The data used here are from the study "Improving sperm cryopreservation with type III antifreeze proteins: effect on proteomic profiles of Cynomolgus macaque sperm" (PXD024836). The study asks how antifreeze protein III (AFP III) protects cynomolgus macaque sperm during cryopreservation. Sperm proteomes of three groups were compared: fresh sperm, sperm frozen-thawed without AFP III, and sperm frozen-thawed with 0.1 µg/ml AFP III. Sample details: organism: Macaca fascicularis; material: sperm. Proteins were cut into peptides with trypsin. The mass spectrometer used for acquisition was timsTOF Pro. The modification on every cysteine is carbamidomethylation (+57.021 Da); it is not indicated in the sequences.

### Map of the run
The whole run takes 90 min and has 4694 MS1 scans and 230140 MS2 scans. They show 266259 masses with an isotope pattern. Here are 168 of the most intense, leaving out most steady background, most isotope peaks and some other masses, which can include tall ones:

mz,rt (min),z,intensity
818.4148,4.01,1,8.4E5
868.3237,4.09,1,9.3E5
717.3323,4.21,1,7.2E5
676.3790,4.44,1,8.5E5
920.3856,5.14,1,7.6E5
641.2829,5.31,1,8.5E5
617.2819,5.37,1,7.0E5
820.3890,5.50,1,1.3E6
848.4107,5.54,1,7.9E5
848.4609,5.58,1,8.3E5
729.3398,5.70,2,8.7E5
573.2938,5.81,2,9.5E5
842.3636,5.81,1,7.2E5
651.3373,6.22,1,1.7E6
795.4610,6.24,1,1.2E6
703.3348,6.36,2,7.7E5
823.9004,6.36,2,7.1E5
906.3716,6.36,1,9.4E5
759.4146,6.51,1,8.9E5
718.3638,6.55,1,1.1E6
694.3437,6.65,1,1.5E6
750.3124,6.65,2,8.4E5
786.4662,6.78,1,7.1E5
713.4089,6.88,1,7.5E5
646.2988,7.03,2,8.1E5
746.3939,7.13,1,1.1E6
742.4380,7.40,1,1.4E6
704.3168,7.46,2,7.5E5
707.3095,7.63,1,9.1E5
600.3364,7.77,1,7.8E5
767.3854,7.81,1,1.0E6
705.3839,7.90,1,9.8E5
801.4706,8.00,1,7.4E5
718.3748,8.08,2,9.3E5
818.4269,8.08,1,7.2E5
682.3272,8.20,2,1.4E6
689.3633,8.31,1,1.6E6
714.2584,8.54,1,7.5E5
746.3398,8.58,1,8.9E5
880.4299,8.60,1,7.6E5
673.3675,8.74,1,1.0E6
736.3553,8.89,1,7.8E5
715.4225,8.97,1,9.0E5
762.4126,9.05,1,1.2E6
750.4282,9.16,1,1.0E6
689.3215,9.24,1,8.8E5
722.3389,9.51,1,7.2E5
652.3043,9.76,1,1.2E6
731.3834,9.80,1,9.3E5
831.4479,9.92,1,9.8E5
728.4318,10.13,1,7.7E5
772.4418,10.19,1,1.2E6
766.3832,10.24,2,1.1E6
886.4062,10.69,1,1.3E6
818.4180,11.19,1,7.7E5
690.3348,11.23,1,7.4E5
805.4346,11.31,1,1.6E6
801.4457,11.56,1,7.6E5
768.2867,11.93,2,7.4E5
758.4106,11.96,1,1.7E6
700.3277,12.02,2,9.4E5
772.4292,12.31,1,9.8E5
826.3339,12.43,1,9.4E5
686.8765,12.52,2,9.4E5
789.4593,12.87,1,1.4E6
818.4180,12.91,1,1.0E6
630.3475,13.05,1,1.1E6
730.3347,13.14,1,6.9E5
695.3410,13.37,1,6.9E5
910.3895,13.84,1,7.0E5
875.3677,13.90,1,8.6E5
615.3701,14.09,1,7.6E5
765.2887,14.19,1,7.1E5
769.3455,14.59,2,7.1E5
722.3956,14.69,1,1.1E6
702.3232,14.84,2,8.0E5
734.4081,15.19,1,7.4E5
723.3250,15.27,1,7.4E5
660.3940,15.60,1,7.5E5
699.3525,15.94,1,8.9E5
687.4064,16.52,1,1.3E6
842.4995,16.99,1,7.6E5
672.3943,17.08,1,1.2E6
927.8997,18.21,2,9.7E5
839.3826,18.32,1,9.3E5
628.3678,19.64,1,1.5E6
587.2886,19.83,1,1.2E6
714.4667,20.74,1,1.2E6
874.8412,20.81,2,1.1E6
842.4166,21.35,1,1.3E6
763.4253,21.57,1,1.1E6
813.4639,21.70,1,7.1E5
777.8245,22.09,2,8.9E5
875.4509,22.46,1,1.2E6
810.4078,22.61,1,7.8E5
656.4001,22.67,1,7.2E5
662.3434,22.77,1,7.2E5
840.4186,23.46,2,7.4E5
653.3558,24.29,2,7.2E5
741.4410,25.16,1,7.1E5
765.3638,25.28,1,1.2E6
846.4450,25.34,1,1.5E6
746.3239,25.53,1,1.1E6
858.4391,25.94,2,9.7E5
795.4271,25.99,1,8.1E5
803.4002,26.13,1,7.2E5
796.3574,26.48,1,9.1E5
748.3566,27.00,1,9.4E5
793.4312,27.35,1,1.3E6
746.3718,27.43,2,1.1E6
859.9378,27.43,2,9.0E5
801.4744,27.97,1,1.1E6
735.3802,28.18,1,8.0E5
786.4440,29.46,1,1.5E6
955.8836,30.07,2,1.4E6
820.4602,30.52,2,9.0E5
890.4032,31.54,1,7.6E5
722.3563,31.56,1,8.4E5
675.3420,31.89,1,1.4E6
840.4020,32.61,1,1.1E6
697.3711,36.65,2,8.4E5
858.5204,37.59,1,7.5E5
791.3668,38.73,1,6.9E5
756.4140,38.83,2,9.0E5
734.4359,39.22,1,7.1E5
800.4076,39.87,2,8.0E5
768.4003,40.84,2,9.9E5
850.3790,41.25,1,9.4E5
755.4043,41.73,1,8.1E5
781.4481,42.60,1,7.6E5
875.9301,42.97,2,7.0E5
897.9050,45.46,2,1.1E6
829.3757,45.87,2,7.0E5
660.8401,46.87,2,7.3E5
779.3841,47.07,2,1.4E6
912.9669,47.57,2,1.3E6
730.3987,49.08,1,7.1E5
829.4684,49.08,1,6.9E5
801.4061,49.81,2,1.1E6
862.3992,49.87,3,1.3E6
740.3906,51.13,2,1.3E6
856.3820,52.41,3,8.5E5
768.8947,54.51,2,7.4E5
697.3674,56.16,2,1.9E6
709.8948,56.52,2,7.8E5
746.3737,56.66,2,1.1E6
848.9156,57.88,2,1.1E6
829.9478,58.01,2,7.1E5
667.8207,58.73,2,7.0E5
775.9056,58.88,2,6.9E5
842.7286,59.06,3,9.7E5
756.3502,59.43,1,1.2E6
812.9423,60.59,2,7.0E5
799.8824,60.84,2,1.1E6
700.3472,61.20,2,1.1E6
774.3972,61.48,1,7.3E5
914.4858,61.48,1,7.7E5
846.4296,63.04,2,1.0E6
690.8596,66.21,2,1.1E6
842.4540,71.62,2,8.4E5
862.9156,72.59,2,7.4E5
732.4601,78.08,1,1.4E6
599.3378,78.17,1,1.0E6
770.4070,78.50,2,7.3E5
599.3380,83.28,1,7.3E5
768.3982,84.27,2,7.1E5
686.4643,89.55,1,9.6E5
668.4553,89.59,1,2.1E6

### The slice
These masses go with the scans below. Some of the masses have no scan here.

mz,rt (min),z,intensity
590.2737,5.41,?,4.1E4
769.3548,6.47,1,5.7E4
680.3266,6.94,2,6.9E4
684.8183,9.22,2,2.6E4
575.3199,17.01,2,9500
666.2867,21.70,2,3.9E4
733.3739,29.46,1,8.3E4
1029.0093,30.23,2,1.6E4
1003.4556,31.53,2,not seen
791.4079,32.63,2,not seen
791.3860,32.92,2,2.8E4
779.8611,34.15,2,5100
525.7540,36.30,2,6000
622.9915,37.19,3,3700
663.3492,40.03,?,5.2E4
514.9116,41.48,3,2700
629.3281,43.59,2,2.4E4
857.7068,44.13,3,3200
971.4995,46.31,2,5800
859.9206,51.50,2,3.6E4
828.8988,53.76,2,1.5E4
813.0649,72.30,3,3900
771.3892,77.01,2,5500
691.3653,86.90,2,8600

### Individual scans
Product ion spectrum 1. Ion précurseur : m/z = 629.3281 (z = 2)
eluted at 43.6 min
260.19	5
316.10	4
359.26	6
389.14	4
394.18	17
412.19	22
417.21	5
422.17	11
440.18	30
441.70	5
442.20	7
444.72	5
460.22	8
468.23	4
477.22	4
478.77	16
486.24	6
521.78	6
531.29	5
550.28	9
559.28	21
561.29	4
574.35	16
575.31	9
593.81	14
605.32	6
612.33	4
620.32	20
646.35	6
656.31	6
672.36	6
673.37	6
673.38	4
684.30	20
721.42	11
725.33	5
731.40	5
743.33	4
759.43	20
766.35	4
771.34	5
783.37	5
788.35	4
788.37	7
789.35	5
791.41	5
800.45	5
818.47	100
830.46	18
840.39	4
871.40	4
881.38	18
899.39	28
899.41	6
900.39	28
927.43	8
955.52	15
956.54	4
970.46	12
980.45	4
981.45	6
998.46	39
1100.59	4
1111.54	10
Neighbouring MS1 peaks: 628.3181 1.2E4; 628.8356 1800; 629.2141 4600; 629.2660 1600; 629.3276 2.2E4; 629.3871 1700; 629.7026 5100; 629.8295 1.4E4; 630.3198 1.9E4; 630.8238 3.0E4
Call: ASGSHPFSQVLK
Reliability: almost certain
Annotated peaks: y7 at 818.47; b10 at 998.46; b5 at 440.18; b9 M+1 at 900.39; b9 at 899.39; a5 at 412.19; internal PFSQV at 559.28; b7 at 684.30; prec-H2O^2 at 620.32; b9-H2O at 881.38; y5 at 574.35; y8 at 955.52; y11^2 at 593.81; a10 at 970.46; y6 at 721.42; b5-H2O at 422.17; b11 at 1111.54; internal PFSQ at 460.22; a7 at 656.31; y9^2 at 521.78; y3 at 359.26; b8 at 771.34; y2 at 260.19; y7-H2O at 800.45; a9 at 871.40; b10-H2O at 980.45

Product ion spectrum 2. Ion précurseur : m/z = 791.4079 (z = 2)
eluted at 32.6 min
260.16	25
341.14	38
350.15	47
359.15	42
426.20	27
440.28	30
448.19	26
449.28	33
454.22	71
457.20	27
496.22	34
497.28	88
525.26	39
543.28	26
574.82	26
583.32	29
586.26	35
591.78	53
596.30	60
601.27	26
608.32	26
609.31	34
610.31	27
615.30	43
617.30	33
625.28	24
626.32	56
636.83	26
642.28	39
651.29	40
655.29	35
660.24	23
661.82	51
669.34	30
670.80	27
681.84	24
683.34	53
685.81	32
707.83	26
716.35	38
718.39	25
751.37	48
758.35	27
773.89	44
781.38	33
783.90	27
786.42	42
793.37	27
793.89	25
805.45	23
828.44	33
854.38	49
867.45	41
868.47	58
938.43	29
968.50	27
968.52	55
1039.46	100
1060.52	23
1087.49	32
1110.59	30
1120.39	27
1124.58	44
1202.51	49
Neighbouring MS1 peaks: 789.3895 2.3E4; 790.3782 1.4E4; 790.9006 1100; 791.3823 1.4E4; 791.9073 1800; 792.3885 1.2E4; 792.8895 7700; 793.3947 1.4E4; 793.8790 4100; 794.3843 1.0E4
Call: LAASEAATAISHQAIQ
Reliability: almost certain
Annotated peaks: b5-H2O at 454.22; b7-H2O at 596.30; b13^2 at 626.32; y9 at 968.52; y6 at 683.34; y8 at 867.45; b6-H2O at 525.26; y11 at 1110.59; b11-H2O at 968.50; b6 at 543.28; y2 at 260.16; b15^2 at 718.39

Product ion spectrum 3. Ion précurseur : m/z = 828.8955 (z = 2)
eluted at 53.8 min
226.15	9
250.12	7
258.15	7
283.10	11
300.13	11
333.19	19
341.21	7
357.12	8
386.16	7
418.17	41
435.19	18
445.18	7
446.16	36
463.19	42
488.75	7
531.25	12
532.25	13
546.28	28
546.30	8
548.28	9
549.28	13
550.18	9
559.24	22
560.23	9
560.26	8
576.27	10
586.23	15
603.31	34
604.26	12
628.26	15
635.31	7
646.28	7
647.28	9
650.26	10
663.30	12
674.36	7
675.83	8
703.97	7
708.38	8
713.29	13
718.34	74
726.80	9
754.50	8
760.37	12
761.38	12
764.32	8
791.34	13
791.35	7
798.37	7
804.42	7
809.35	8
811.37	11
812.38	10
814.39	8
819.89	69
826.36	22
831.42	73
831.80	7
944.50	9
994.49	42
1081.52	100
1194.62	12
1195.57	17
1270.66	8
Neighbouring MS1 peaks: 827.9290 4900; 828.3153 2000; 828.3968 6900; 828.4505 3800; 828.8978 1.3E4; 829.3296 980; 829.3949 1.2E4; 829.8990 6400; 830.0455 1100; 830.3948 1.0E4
Call: QGNYISYIDGNVWK
Reliability: more likely than not
Alternative assignments: QGNYISYLDGNVWK [less likely]
Annotated peaks (top candidate): y9 at 1081.52; y6 at 718.34; y7 at 831.42; prec-H2O^2 at 819.89; y8 at 994.49; b4 at 463.19; b4-NH3 at 446.16; y5 at 603.31; b5-NH3 at 559.24; b7 at 826.36; y2 at 333.19; a4 at 435.19; y9-H2O^2 at 532.25; b6 at 663.30; y10 at 1194.62; b3-NH3 at 283.10; b3 at 300.13; b5 at 576.27; a5 at 548.28; y7-NH3 at 814.39; b7-NH3 at 809.35; y4 at 546.30; b4-H2O at 445.18; b6-NH3 at 646.28; y8-H2O^2 at 488.75; a7 at 798.37; a6 at 635.31

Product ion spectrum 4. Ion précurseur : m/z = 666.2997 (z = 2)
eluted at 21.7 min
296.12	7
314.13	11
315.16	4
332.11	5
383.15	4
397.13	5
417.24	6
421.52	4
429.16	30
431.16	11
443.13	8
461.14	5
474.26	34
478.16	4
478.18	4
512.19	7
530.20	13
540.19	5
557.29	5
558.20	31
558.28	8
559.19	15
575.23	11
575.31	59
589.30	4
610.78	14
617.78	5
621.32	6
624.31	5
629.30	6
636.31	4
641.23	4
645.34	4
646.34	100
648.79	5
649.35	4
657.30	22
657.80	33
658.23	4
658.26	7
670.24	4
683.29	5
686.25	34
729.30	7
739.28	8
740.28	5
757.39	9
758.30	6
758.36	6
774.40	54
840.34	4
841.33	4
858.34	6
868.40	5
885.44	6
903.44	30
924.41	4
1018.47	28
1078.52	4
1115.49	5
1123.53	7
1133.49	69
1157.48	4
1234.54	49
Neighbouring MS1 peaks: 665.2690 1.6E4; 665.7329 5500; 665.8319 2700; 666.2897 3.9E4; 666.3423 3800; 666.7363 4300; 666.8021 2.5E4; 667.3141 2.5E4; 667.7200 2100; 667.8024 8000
Call: PTDDEQATGLER
Reliability: almost certain
Annotated peaks: y6 at 646.34; y10 at 1133.49; y5 at 575.31; y7 at 774.40; y11 at 1234.54; y4 at 474.26; b6 at 686.25; prec-H2O^2 M+1 at 657.80; b5 at 558.20; b4 at 429.16; y8 at 903.44; y9 at 1018.47; prec-H2O^2 at 657.30; a5 at 530.20; b3 at 314.13; y5-NH3 at 558.28; b7-H2O at 739.28; b3-H2O at 296.12; a6 at 658.26; y3 at 417.24; y8-H2O at 885.44; b8 at 858.34; b5-H2O at 540.19; internal TDD at 332.11; y5-H2O at 557.29; y10-H2O at 1115.49; y11^2 at 617.78; b7-NH3 at 740.28; b11 at 1157.48; y6-NH3^2 at 315.16

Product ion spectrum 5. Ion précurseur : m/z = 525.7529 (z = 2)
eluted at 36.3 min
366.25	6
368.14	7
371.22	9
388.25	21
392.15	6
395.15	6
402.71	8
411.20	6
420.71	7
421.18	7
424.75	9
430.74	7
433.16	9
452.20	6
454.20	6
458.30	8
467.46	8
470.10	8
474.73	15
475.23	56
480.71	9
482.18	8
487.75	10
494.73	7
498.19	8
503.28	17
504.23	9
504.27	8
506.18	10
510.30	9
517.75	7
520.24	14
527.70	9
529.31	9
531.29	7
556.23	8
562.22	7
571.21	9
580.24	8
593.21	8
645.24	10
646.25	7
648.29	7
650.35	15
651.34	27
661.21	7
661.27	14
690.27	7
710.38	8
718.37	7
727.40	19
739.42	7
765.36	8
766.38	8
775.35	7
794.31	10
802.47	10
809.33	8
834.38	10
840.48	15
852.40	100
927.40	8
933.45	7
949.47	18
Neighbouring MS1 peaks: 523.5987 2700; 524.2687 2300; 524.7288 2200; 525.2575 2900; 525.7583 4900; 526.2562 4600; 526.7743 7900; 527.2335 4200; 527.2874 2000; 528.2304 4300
Call: TPSDFDQLK
Reliability: almost certain
Annotated peaks: y7 at 852.40; y8^2 at 475.23; y3 at 388.25; y8 at 949.47; y4 at 503.28; y5 at 650.35; internal DFDQ at 506.18; y7-H2O at 834.38; b6-H2O at 645.24; y3-NH3 at 371.22; y6 at 765.36

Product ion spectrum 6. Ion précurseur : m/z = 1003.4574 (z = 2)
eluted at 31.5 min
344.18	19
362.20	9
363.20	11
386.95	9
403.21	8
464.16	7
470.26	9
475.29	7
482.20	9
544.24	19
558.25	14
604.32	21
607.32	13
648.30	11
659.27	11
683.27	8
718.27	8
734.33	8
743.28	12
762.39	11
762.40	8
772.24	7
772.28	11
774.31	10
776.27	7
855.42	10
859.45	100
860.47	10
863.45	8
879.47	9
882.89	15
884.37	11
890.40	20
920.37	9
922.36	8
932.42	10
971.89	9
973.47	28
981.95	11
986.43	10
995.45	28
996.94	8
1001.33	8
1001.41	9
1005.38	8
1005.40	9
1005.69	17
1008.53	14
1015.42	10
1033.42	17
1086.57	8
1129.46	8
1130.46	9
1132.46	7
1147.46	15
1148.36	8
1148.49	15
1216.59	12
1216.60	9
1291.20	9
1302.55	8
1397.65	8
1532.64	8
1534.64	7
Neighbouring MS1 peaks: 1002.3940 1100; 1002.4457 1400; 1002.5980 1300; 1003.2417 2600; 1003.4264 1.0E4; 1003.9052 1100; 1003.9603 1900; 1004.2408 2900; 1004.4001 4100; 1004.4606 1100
Call: LQGMNCSELNPGTEIQSK
Reliability: highly likely
Annotated peaks: y8 at 859.45; y9 at 973.47; y5 at 604.32; b5 at 544.24; b9 at 1033.42; b10 at 1147.46; y16^2 at 882.89; b9-H2O at 1015.42; b10-NH3 at 1130.46; b8 at 920.37; y3 at 362.20; y10 at 1086.57; b10-H2O at 1129.46; y7 at 762.40; y4 at 475.29

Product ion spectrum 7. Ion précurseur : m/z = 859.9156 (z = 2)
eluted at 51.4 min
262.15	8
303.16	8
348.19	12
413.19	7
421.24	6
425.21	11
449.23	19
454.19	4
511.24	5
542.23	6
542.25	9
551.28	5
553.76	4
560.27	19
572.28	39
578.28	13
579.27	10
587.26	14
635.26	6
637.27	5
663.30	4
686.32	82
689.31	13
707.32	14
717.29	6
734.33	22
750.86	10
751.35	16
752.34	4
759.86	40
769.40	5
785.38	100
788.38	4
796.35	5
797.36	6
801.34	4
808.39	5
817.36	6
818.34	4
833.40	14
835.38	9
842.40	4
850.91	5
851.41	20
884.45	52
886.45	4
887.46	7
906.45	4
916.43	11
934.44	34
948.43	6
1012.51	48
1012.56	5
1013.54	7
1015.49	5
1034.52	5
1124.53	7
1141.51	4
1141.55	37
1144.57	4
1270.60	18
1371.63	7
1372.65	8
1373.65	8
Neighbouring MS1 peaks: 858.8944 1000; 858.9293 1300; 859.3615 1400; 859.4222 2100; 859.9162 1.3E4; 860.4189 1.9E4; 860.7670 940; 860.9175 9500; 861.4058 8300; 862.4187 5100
Call: TVFTEEQVVNFYSR
Reliability: almost certain
Annotated peaks: y6 at 785.38; y5 at 686.32; y7 at 884.45; y8 at 1012.51; y12^2 at 759.86; y4 at 572.28; y9 at 1141.55; b8 at 934.44; prec-NH3^2 at 851.41; b4 at 449.23; b5-H2O at 560.27; y10 at 1270.60; y12-NH3^2 at 751.35; b6 at 707.32; b6-H2O at 689.31; b5 at 578.28; b3 at 348.19; b8-H2O at 916.43; y3 at 425.21; y12-H2O^2 at 750.86; b7 at 835.38; y2 at 262.15; y11 at 1371.63; y9-NH3 at 1124.53; b7-H2O at 817.36; a4 at 421.24; b9-H2O at 1015.49; prec-H2O^2 at 850.91; b7-NH3 at 818.34; a8 at 906.45

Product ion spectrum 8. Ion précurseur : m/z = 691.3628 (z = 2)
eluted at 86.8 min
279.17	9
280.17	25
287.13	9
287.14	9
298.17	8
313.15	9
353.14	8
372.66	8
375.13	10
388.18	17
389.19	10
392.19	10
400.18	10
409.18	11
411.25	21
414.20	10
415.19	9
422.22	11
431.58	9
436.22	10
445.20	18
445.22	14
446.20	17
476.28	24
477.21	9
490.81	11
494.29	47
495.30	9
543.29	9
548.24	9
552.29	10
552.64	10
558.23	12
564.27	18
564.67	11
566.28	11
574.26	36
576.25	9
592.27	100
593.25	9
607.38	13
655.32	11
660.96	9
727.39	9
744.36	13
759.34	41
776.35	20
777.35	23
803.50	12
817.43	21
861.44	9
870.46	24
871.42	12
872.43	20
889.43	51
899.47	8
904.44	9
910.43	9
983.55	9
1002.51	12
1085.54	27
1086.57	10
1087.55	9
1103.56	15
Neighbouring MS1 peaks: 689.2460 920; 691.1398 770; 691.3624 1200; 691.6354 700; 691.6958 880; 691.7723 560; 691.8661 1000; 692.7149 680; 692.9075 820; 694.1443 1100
Call: SQATGFPSLITIF
Reliability: almost certain
Annotated peaks: b6 at 592.27; b9 at 889.43; b11-H2O at 1085.54; b8 at 776.35; b5 at 445.20; a6 at 564.27; b4 at 388.18; b11 at 1103.56; b10 at 1002.51; b9-H2O at 871.42; a9 at 861.44; y2 at 279.17

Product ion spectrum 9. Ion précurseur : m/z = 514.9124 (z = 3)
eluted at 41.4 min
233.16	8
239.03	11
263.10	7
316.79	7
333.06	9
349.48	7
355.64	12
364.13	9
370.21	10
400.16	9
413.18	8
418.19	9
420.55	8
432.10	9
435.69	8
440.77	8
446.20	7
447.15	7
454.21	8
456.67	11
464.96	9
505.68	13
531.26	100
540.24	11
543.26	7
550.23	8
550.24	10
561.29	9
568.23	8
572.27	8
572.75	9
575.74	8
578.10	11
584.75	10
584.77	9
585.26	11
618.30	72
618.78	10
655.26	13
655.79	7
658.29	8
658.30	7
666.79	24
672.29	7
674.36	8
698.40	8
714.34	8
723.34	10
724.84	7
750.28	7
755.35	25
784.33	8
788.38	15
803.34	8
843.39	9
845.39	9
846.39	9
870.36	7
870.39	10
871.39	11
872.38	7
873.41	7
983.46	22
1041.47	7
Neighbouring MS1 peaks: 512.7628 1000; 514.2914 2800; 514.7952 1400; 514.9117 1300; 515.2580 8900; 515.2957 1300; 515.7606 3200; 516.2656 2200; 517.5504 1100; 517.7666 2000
Call: PLFDSLDHSPQMR
Reliability: almost certain
Annotated peaks: y4 at 531.26; y5 at 618.30; y6 at 755.35; y11^2 at 666.79; y8 at 983.46; b7 at 788.38; y10-NH3^2 M+1 at 585.26; y12^2 at 723.34; y10-NH3^2 at 584.75; y7 at 870.39; b8-H2O^2 at 454.21; y12-H2O^2 at 714.34; y7^2 at 435.69; y11-NH3^2 at 658.29

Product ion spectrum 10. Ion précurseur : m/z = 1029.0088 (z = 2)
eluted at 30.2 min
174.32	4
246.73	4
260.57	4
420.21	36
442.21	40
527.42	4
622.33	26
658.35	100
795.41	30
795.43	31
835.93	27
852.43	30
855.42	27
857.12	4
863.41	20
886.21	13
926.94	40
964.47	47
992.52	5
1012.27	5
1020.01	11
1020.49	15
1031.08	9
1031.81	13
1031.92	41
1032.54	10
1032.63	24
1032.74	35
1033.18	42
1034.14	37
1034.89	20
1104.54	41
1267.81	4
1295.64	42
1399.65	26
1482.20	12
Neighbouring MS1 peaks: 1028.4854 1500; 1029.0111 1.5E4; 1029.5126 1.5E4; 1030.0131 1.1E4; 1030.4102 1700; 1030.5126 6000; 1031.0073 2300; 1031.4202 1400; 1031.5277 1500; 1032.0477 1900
Call: MVGTAVVHGTIQTVNEDTGK
Reliability: highly likely
Annotated peaks: b7 at 658.35; y10 at 1104.54; b5-H2O at 442.21; y4 at 420.21; b9 at 852.43; b8 at 795.41; y13 at 1399.65; y8 at 863.41; prec-NH3^2 at 1020.49; prec-H2O^2 at 1020.01

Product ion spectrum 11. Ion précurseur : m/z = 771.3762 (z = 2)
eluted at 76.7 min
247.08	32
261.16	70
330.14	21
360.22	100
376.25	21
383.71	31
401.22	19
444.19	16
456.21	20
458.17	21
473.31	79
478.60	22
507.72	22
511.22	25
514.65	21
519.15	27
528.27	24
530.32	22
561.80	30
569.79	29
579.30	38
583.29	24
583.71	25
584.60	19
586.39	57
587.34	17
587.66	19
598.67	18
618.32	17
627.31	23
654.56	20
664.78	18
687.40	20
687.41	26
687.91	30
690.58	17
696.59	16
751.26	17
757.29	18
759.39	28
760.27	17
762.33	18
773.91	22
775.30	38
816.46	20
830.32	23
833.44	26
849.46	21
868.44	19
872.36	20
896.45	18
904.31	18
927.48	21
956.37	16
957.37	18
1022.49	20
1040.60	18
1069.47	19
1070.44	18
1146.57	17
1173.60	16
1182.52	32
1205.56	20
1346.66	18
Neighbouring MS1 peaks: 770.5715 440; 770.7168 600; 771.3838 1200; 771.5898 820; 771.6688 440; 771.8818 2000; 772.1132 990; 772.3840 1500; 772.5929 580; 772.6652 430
Call: FLVLLNDGNCTLY
Reliability: about even
Annotated peaks: b3 at 360.22; b4 at 473.31; b2 at 261.16; b5 at 586.39; y10 at 1182.52; y9 at 1069.47; y8 M+1 at 957.37; b10 at 1146.57; y8 at 956.37

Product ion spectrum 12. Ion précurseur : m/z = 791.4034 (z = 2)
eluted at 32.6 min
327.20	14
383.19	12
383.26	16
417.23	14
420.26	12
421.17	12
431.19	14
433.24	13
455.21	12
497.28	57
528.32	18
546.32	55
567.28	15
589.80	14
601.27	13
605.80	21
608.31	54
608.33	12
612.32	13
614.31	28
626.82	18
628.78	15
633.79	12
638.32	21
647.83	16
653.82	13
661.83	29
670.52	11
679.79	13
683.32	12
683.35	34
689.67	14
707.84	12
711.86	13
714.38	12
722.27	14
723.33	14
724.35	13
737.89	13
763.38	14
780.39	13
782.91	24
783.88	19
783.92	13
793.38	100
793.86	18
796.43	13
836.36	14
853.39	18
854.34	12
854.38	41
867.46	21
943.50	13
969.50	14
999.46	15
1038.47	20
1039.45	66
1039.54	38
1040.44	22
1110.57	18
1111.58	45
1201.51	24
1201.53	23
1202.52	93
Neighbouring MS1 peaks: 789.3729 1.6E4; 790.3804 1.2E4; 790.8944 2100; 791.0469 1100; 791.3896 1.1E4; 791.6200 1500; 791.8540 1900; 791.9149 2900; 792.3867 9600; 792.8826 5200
Same precursor as scan 2 and at about the same time. Shared peaks include that scan's y6, y8 and y11.
Call: LAASEAATAISHQAIQ
Reliability: more likely than not
Annotated peaks: y10 at 1039.54; y6 at 683.35; b14^2 at 661.83; b7 at 614.31; y8 at 867.46; y11 at 1110.57; y7 at 796.43

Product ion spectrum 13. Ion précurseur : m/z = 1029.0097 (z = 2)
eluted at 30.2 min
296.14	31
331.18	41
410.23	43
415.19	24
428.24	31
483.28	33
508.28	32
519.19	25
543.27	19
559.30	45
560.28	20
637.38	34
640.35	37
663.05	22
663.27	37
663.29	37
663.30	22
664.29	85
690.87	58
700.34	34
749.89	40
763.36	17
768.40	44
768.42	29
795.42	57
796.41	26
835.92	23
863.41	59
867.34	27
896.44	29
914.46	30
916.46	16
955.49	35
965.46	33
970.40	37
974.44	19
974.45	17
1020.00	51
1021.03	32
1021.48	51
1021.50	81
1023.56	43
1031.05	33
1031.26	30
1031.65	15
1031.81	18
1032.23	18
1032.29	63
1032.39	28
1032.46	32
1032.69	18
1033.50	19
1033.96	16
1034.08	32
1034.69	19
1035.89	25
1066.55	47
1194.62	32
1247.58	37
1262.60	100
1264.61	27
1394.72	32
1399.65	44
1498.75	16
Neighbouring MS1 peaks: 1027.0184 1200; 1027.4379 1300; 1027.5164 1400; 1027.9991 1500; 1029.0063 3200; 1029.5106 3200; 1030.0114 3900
Same precursor as scan 10 and at about the same time. Recurring here: that scan's b8, y8 and y13.
Call: MVGTAVVHGTIQTVNEDTGK
Reliability: highly likely
Annotated peaks: y12 at 1262.60; y8 at 863.41; b8 at 795.42; prec-H2O^2 at 1020.00; b11 at 1066.55; b6 at 559.30; y13 at 1399.65; b7-H2O at 640.35; y13^2 at 700.34; b12 at 1194.62; b14 at 1394.72; y6 at 663.30; y9-NH3 at 974.44; y14 at 1498.75

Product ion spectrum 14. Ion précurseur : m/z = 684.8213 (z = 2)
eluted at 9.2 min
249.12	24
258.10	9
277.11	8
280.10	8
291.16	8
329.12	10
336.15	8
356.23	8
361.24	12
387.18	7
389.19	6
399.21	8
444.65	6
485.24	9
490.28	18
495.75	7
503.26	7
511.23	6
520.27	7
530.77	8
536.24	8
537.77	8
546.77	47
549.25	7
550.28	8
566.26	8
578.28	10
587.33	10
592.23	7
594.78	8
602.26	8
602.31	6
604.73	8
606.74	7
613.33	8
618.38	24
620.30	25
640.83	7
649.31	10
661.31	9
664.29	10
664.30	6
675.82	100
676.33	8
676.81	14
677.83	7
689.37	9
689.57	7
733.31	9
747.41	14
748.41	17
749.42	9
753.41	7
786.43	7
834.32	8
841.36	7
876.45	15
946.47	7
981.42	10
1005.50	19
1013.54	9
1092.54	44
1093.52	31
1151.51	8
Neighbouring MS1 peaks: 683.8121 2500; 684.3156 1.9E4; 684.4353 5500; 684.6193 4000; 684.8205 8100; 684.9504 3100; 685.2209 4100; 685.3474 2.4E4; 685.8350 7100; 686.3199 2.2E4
Call: EFSEEEKETLK
Reliability: almost certain
Annotated peaks: prec-H2O^2 at 675.82; y9^2 at 546.77; y9 at 1092.54; y10^2 at 620.30; y5 at 618.38; a2 at 249.12; y8 at 1005.50; y4 at 490.28; y7 at 876.45; y6 at 747.41; y3 at 361.24; b2 at 277.11; a3 at 336.15; y9-H2O^2 at 537.77; internal EEK at 387.18; y8^2 at 503.26

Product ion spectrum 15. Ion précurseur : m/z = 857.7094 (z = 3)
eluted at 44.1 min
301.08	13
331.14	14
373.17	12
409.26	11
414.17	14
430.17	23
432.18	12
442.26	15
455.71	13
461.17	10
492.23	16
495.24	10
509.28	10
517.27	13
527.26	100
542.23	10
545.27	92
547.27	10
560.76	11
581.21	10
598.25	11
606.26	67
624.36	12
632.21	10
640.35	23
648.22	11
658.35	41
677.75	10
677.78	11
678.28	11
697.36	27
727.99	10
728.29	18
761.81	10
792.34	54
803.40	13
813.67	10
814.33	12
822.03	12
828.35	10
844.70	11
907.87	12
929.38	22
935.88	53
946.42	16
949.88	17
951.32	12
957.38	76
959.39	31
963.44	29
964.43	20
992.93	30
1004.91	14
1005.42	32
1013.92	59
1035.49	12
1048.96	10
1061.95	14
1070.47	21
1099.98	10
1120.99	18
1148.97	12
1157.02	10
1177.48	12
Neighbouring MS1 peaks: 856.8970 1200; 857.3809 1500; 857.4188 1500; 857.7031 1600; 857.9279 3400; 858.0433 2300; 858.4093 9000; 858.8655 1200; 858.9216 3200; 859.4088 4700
Call: GCITIIGGGDTATCCAK(+43.01)WNTEDK
Reliability: about even
Annotated peaks: b5-H2O at 527.26; b5 at 545.27; y17^2 at 957.38; y5 at 606.26; y18^2 at 1013.92; y6 at 792.34; b6 at 658.35; y18-NH3^2 at 1005.42; y7 at 963.44; b7-H2O at 697.36; b6-H2O at 640.35; y19^2 at 1070.47; y20^2 at 1120.99; y11^2 at 728.29; y4 at 492.23; y7-NH3 at 946.42; y18-H2O^2 at 1004.91; y19-NH3^2 at 1061.95; b4-H2O at 414.17; b3 at 331.14; y3-H2O at 373.17; b4 at 432.18; y9-NH3 at 1177.48; y13^2 at 814.33; y10^2 M+1 at 678.28; y10^2 at 677.78

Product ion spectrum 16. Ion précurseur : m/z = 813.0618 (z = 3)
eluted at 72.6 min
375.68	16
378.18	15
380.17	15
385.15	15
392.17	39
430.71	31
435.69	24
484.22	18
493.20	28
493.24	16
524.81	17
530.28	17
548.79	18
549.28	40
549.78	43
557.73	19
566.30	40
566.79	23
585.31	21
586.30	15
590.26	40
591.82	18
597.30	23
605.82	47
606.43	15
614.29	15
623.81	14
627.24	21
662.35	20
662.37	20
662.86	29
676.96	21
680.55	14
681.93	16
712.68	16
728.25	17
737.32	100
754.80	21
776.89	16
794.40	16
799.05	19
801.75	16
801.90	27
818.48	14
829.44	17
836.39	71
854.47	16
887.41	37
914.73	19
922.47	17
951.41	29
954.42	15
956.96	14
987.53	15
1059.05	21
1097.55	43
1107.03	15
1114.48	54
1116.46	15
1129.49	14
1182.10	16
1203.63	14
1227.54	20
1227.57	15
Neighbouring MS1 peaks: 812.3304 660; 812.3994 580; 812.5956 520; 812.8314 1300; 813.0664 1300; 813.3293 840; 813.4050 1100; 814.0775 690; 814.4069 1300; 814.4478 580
Call: NLMK(+43.01)HGYPLIIYDVFPDACK
Reliability: about even
Alternative assignments: (+43.01)-NLMKHGYPLIIYDVFPDACK [less likely]
Annotated peaks (top candidate): y6 at 737.32; y7 at 836.39; y9 at 1114.48; b10^2 at 605.82; b9 at 1097.55; b9^2 M+1 at 549.78; b9^2 at 549.28; y5 at 590.26; b7 at 887.41; y8 at 951.41; b11^2 M+1 at 662.86; y4 at 493.20; b7-NH3^2 at 435.69; b10-NH3^2 at 597.30; b11^2 at 662.37; y9^2 at 557.73; b8-NH3^2 at 484.22; b4 at 530.28; y10^2 at 614.29; y3 at 378.18; y10 at 1227.57

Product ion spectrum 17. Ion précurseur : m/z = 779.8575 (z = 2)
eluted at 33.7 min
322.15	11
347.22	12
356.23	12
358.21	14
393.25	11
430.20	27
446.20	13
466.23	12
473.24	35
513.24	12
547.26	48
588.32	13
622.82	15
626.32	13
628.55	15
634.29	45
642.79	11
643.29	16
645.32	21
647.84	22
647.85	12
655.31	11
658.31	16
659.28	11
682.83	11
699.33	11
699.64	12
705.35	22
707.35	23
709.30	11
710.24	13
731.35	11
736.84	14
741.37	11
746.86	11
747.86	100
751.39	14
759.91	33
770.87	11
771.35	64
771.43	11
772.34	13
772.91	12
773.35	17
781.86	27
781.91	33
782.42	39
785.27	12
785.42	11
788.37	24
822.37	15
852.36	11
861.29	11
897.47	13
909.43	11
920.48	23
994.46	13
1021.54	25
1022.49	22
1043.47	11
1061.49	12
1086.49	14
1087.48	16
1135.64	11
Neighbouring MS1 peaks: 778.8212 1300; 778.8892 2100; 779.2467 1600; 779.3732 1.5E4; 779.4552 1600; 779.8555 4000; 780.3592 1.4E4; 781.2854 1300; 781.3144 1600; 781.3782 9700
Against scan 9, this peptide measures about 15.99 Da heavier. Recurring here: that scan's b7. Moved by the same mass, divided by the ion's charge: that scan's y4 to 547.26, y5 to 634.29, y6 to 771.35, y12^2 to 731.35.
Call: PLFDSLDHSPQM(+15.99)R
Reliability: more likely than not
Annotated peaks: prec-CH4SO^2 at 747.86; y6 at 771.35; y4 at 547.26; y5 at 634.29; b4 at 473.24; b7 at 788.37; y6-CH4SO at 707.35; y9-CH4SO at 1022.49; y9 M+1 at 1087.48; y9 at 1086.49; b3 at 358.21; b9-H2O at 994.46; y12^2 at 731.35; y2 at 322.15; prec-H2O^2 at 770.87

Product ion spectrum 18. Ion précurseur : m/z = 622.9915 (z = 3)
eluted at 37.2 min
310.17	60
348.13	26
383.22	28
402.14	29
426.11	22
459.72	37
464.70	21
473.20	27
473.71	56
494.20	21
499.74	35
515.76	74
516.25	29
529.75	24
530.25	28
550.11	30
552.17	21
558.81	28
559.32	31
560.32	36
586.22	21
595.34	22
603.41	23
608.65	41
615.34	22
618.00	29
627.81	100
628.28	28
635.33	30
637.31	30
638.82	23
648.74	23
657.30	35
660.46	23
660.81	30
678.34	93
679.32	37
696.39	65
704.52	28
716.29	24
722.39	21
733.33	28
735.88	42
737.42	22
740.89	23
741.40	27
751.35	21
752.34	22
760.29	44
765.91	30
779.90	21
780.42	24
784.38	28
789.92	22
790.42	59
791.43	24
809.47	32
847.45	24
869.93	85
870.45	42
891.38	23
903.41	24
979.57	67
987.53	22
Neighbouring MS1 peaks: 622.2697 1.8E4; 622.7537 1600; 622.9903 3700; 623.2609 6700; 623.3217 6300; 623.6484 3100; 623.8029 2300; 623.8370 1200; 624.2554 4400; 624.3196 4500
Call: KCVFSEHGLLTTIAYK
Reliability: about even
Alternative assignments: KCVFSEHGLLTTLAYK [less likely]
Annotated peaks (top candidate): b11-H2O^2 at 627.81; b12-H2O^2 at 678.34; y15^2 at 869.93; y9 at 979.57; y6 at 696.39; y2 at 310.17; y7 at 809.47; y10^2 M+1 at 559.32; y10^2 at 558.81; b6-H2O at 733.33; b8^2 at 473.20; b9^2 at 529.75; y5 at 595.34; y14^2 at 789.92; internal CVFS at 494.20; b8-NH3^2 at 464.70; b6 at 751.35

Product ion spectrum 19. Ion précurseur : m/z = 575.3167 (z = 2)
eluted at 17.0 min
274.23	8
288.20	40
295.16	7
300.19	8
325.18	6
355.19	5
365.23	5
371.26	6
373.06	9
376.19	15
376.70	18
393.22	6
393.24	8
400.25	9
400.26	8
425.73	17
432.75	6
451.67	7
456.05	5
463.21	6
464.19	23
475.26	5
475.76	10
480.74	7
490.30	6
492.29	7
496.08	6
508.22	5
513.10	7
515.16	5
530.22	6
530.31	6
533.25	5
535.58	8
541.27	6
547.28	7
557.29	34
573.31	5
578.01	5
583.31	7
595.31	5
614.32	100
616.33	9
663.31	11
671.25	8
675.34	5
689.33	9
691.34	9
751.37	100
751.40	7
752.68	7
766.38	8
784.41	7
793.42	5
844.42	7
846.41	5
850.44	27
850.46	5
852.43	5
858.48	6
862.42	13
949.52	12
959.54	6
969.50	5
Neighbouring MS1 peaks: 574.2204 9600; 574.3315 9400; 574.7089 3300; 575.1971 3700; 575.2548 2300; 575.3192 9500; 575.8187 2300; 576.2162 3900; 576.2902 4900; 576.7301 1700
Call: SLVVHGPGDLR
Reliability: more likely than not
Alternative assignments: SLVVHGPGDIR [less likely]
Annotated peaks (top candidate): y6 at 614.32; y2 at 288.20; y5 at 557.29; y8 at 850.44; y8^2 at 425.73; y7^2 at 376.19; b9 at 862.42; y9 at 949.52; b3 at 300.19; y7 at 751.40; b9-H2O at 844.42; y9^2 at 475.26

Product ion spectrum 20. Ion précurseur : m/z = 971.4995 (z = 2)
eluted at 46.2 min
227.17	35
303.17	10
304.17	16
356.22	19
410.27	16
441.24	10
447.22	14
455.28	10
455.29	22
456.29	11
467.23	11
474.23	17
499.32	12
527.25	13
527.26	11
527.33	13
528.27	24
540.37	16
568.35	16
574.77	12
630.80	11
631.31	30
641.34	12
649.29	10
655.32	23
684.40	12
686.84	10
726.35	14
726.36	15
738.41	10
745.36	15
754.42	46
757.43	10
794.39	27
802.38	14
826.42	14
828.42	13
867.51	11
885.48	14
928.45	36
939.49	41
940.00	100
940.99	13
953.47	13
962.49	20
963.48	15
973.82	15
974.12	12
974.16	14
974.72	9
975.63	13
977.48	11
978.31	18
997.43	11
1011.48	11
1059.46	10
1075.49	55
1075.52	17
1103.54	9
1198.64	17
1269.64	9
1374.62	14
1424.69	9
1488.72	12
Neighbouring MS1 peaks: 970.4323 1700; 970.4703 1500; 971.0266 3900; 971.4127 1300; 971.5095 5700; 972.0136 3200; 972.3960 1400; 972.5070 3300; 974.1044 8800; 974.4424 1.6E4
Call: IIEVIDAIM(+15.99)TTAQSHQR
Reliability: almost certain
Annotated peaks: y9 at 1075.49; b7 at 754.42; prec-CH4SO^2 at 939.49; y8 at 928.45; y5 at 655.32; b4 at 455.29; prec-H2O^2 at 962.49; b3 at 356.22; b11-H2O at 1198.64; y6 at 726.36; y12 at 1374.62; b8 at 867.51; y4 at 527.26; y9-CH4SO at 1011.48; y2 at 303.17

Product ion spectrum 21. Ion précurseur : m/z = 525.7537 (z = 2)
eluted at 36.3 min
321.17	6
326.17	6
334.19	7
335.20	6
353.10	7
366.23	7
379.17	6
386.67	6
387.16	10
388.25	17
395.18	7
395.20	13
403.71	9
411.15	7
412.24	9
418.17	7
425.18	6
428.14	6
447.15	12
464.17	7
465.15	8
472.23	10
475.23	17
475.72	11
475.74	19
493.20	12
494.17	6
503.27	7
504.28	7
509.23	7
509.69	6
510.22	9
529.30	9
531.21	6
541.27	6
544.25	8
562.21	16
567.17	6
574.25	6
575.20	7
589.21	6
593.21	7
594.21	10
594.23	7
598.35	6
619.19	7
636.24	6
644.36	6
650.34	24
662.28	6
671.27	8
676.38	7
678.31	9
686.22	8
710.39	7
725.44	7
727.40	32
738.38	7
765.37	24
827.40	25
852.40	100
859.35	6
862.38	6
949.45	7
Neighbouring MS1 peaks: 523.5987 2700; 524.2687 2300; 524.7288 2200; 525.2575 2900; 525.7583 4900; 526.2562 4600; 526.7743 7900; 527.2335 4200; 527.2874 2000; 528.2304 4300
The same precursor as scan 5 and at about the same time. Recurring here: that scan's y3, y4, y5, y6, y7 and y8^2.
Call: TPSDFDQLK
Reliability: almost certain
Annotated peaks: y7 at 852.40; y5 at 650.34; y6 at 765.37; y8^2 M+1 at 475.74; y8^2 at 475.23; y3 at 388.25; internal PSDFD at 562.21; y4 at 503.27; y8 at 949.45

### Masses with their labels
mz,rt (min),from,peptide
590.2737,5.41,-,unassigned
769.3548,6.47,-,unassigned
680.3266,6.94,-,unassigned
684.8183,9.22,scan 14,EFSEEEKETLK
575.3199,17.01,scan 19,SLVVHGPGDLR (I or L uncertain)
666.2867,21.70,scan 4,PTDDEQATGLER
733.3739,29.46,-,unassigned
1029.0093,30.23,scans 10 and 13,MVGTAVVHGTIQTVNEDTGK
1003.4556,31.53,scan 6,LQGMNCSELNPGTEIQSK
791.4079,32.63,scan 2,LAASEAATAISHQAIQ
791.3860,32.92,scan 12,LAASEAATAISHQAIQ (uncertain)
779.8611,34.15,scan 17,PLFDSLDHSPQM(+15.99)R (uncertain)
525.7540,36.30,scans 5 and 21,TPSDFDQLK
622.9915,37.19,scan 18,KCVFSEHGLLTTIAYK (I or L uncertain)
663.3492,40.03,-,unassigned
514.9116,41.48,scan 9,PLFDSLDHSPQMR
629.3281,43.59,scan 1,ASGSHPFSQVLK
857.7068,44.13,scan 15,GCITIIGGGDTATCCAK(+43.01)WNTEDK (only a guess)
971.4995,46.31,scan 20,IIEVIDAIM(+15.99)TTAQSHQR
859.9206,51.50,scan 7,TVFTEEQVVNFYSR
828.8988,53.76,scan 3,QGNYISYIDGNVWK (I or L uncertain)
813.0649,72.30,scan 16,NLMK(+43.01)HGYPLIIYDVFPDACK (uncertain)
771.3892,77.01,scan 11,FLVLLNDGNCTLY (uncertain)
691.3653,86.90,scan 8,SQATGFPSLITIF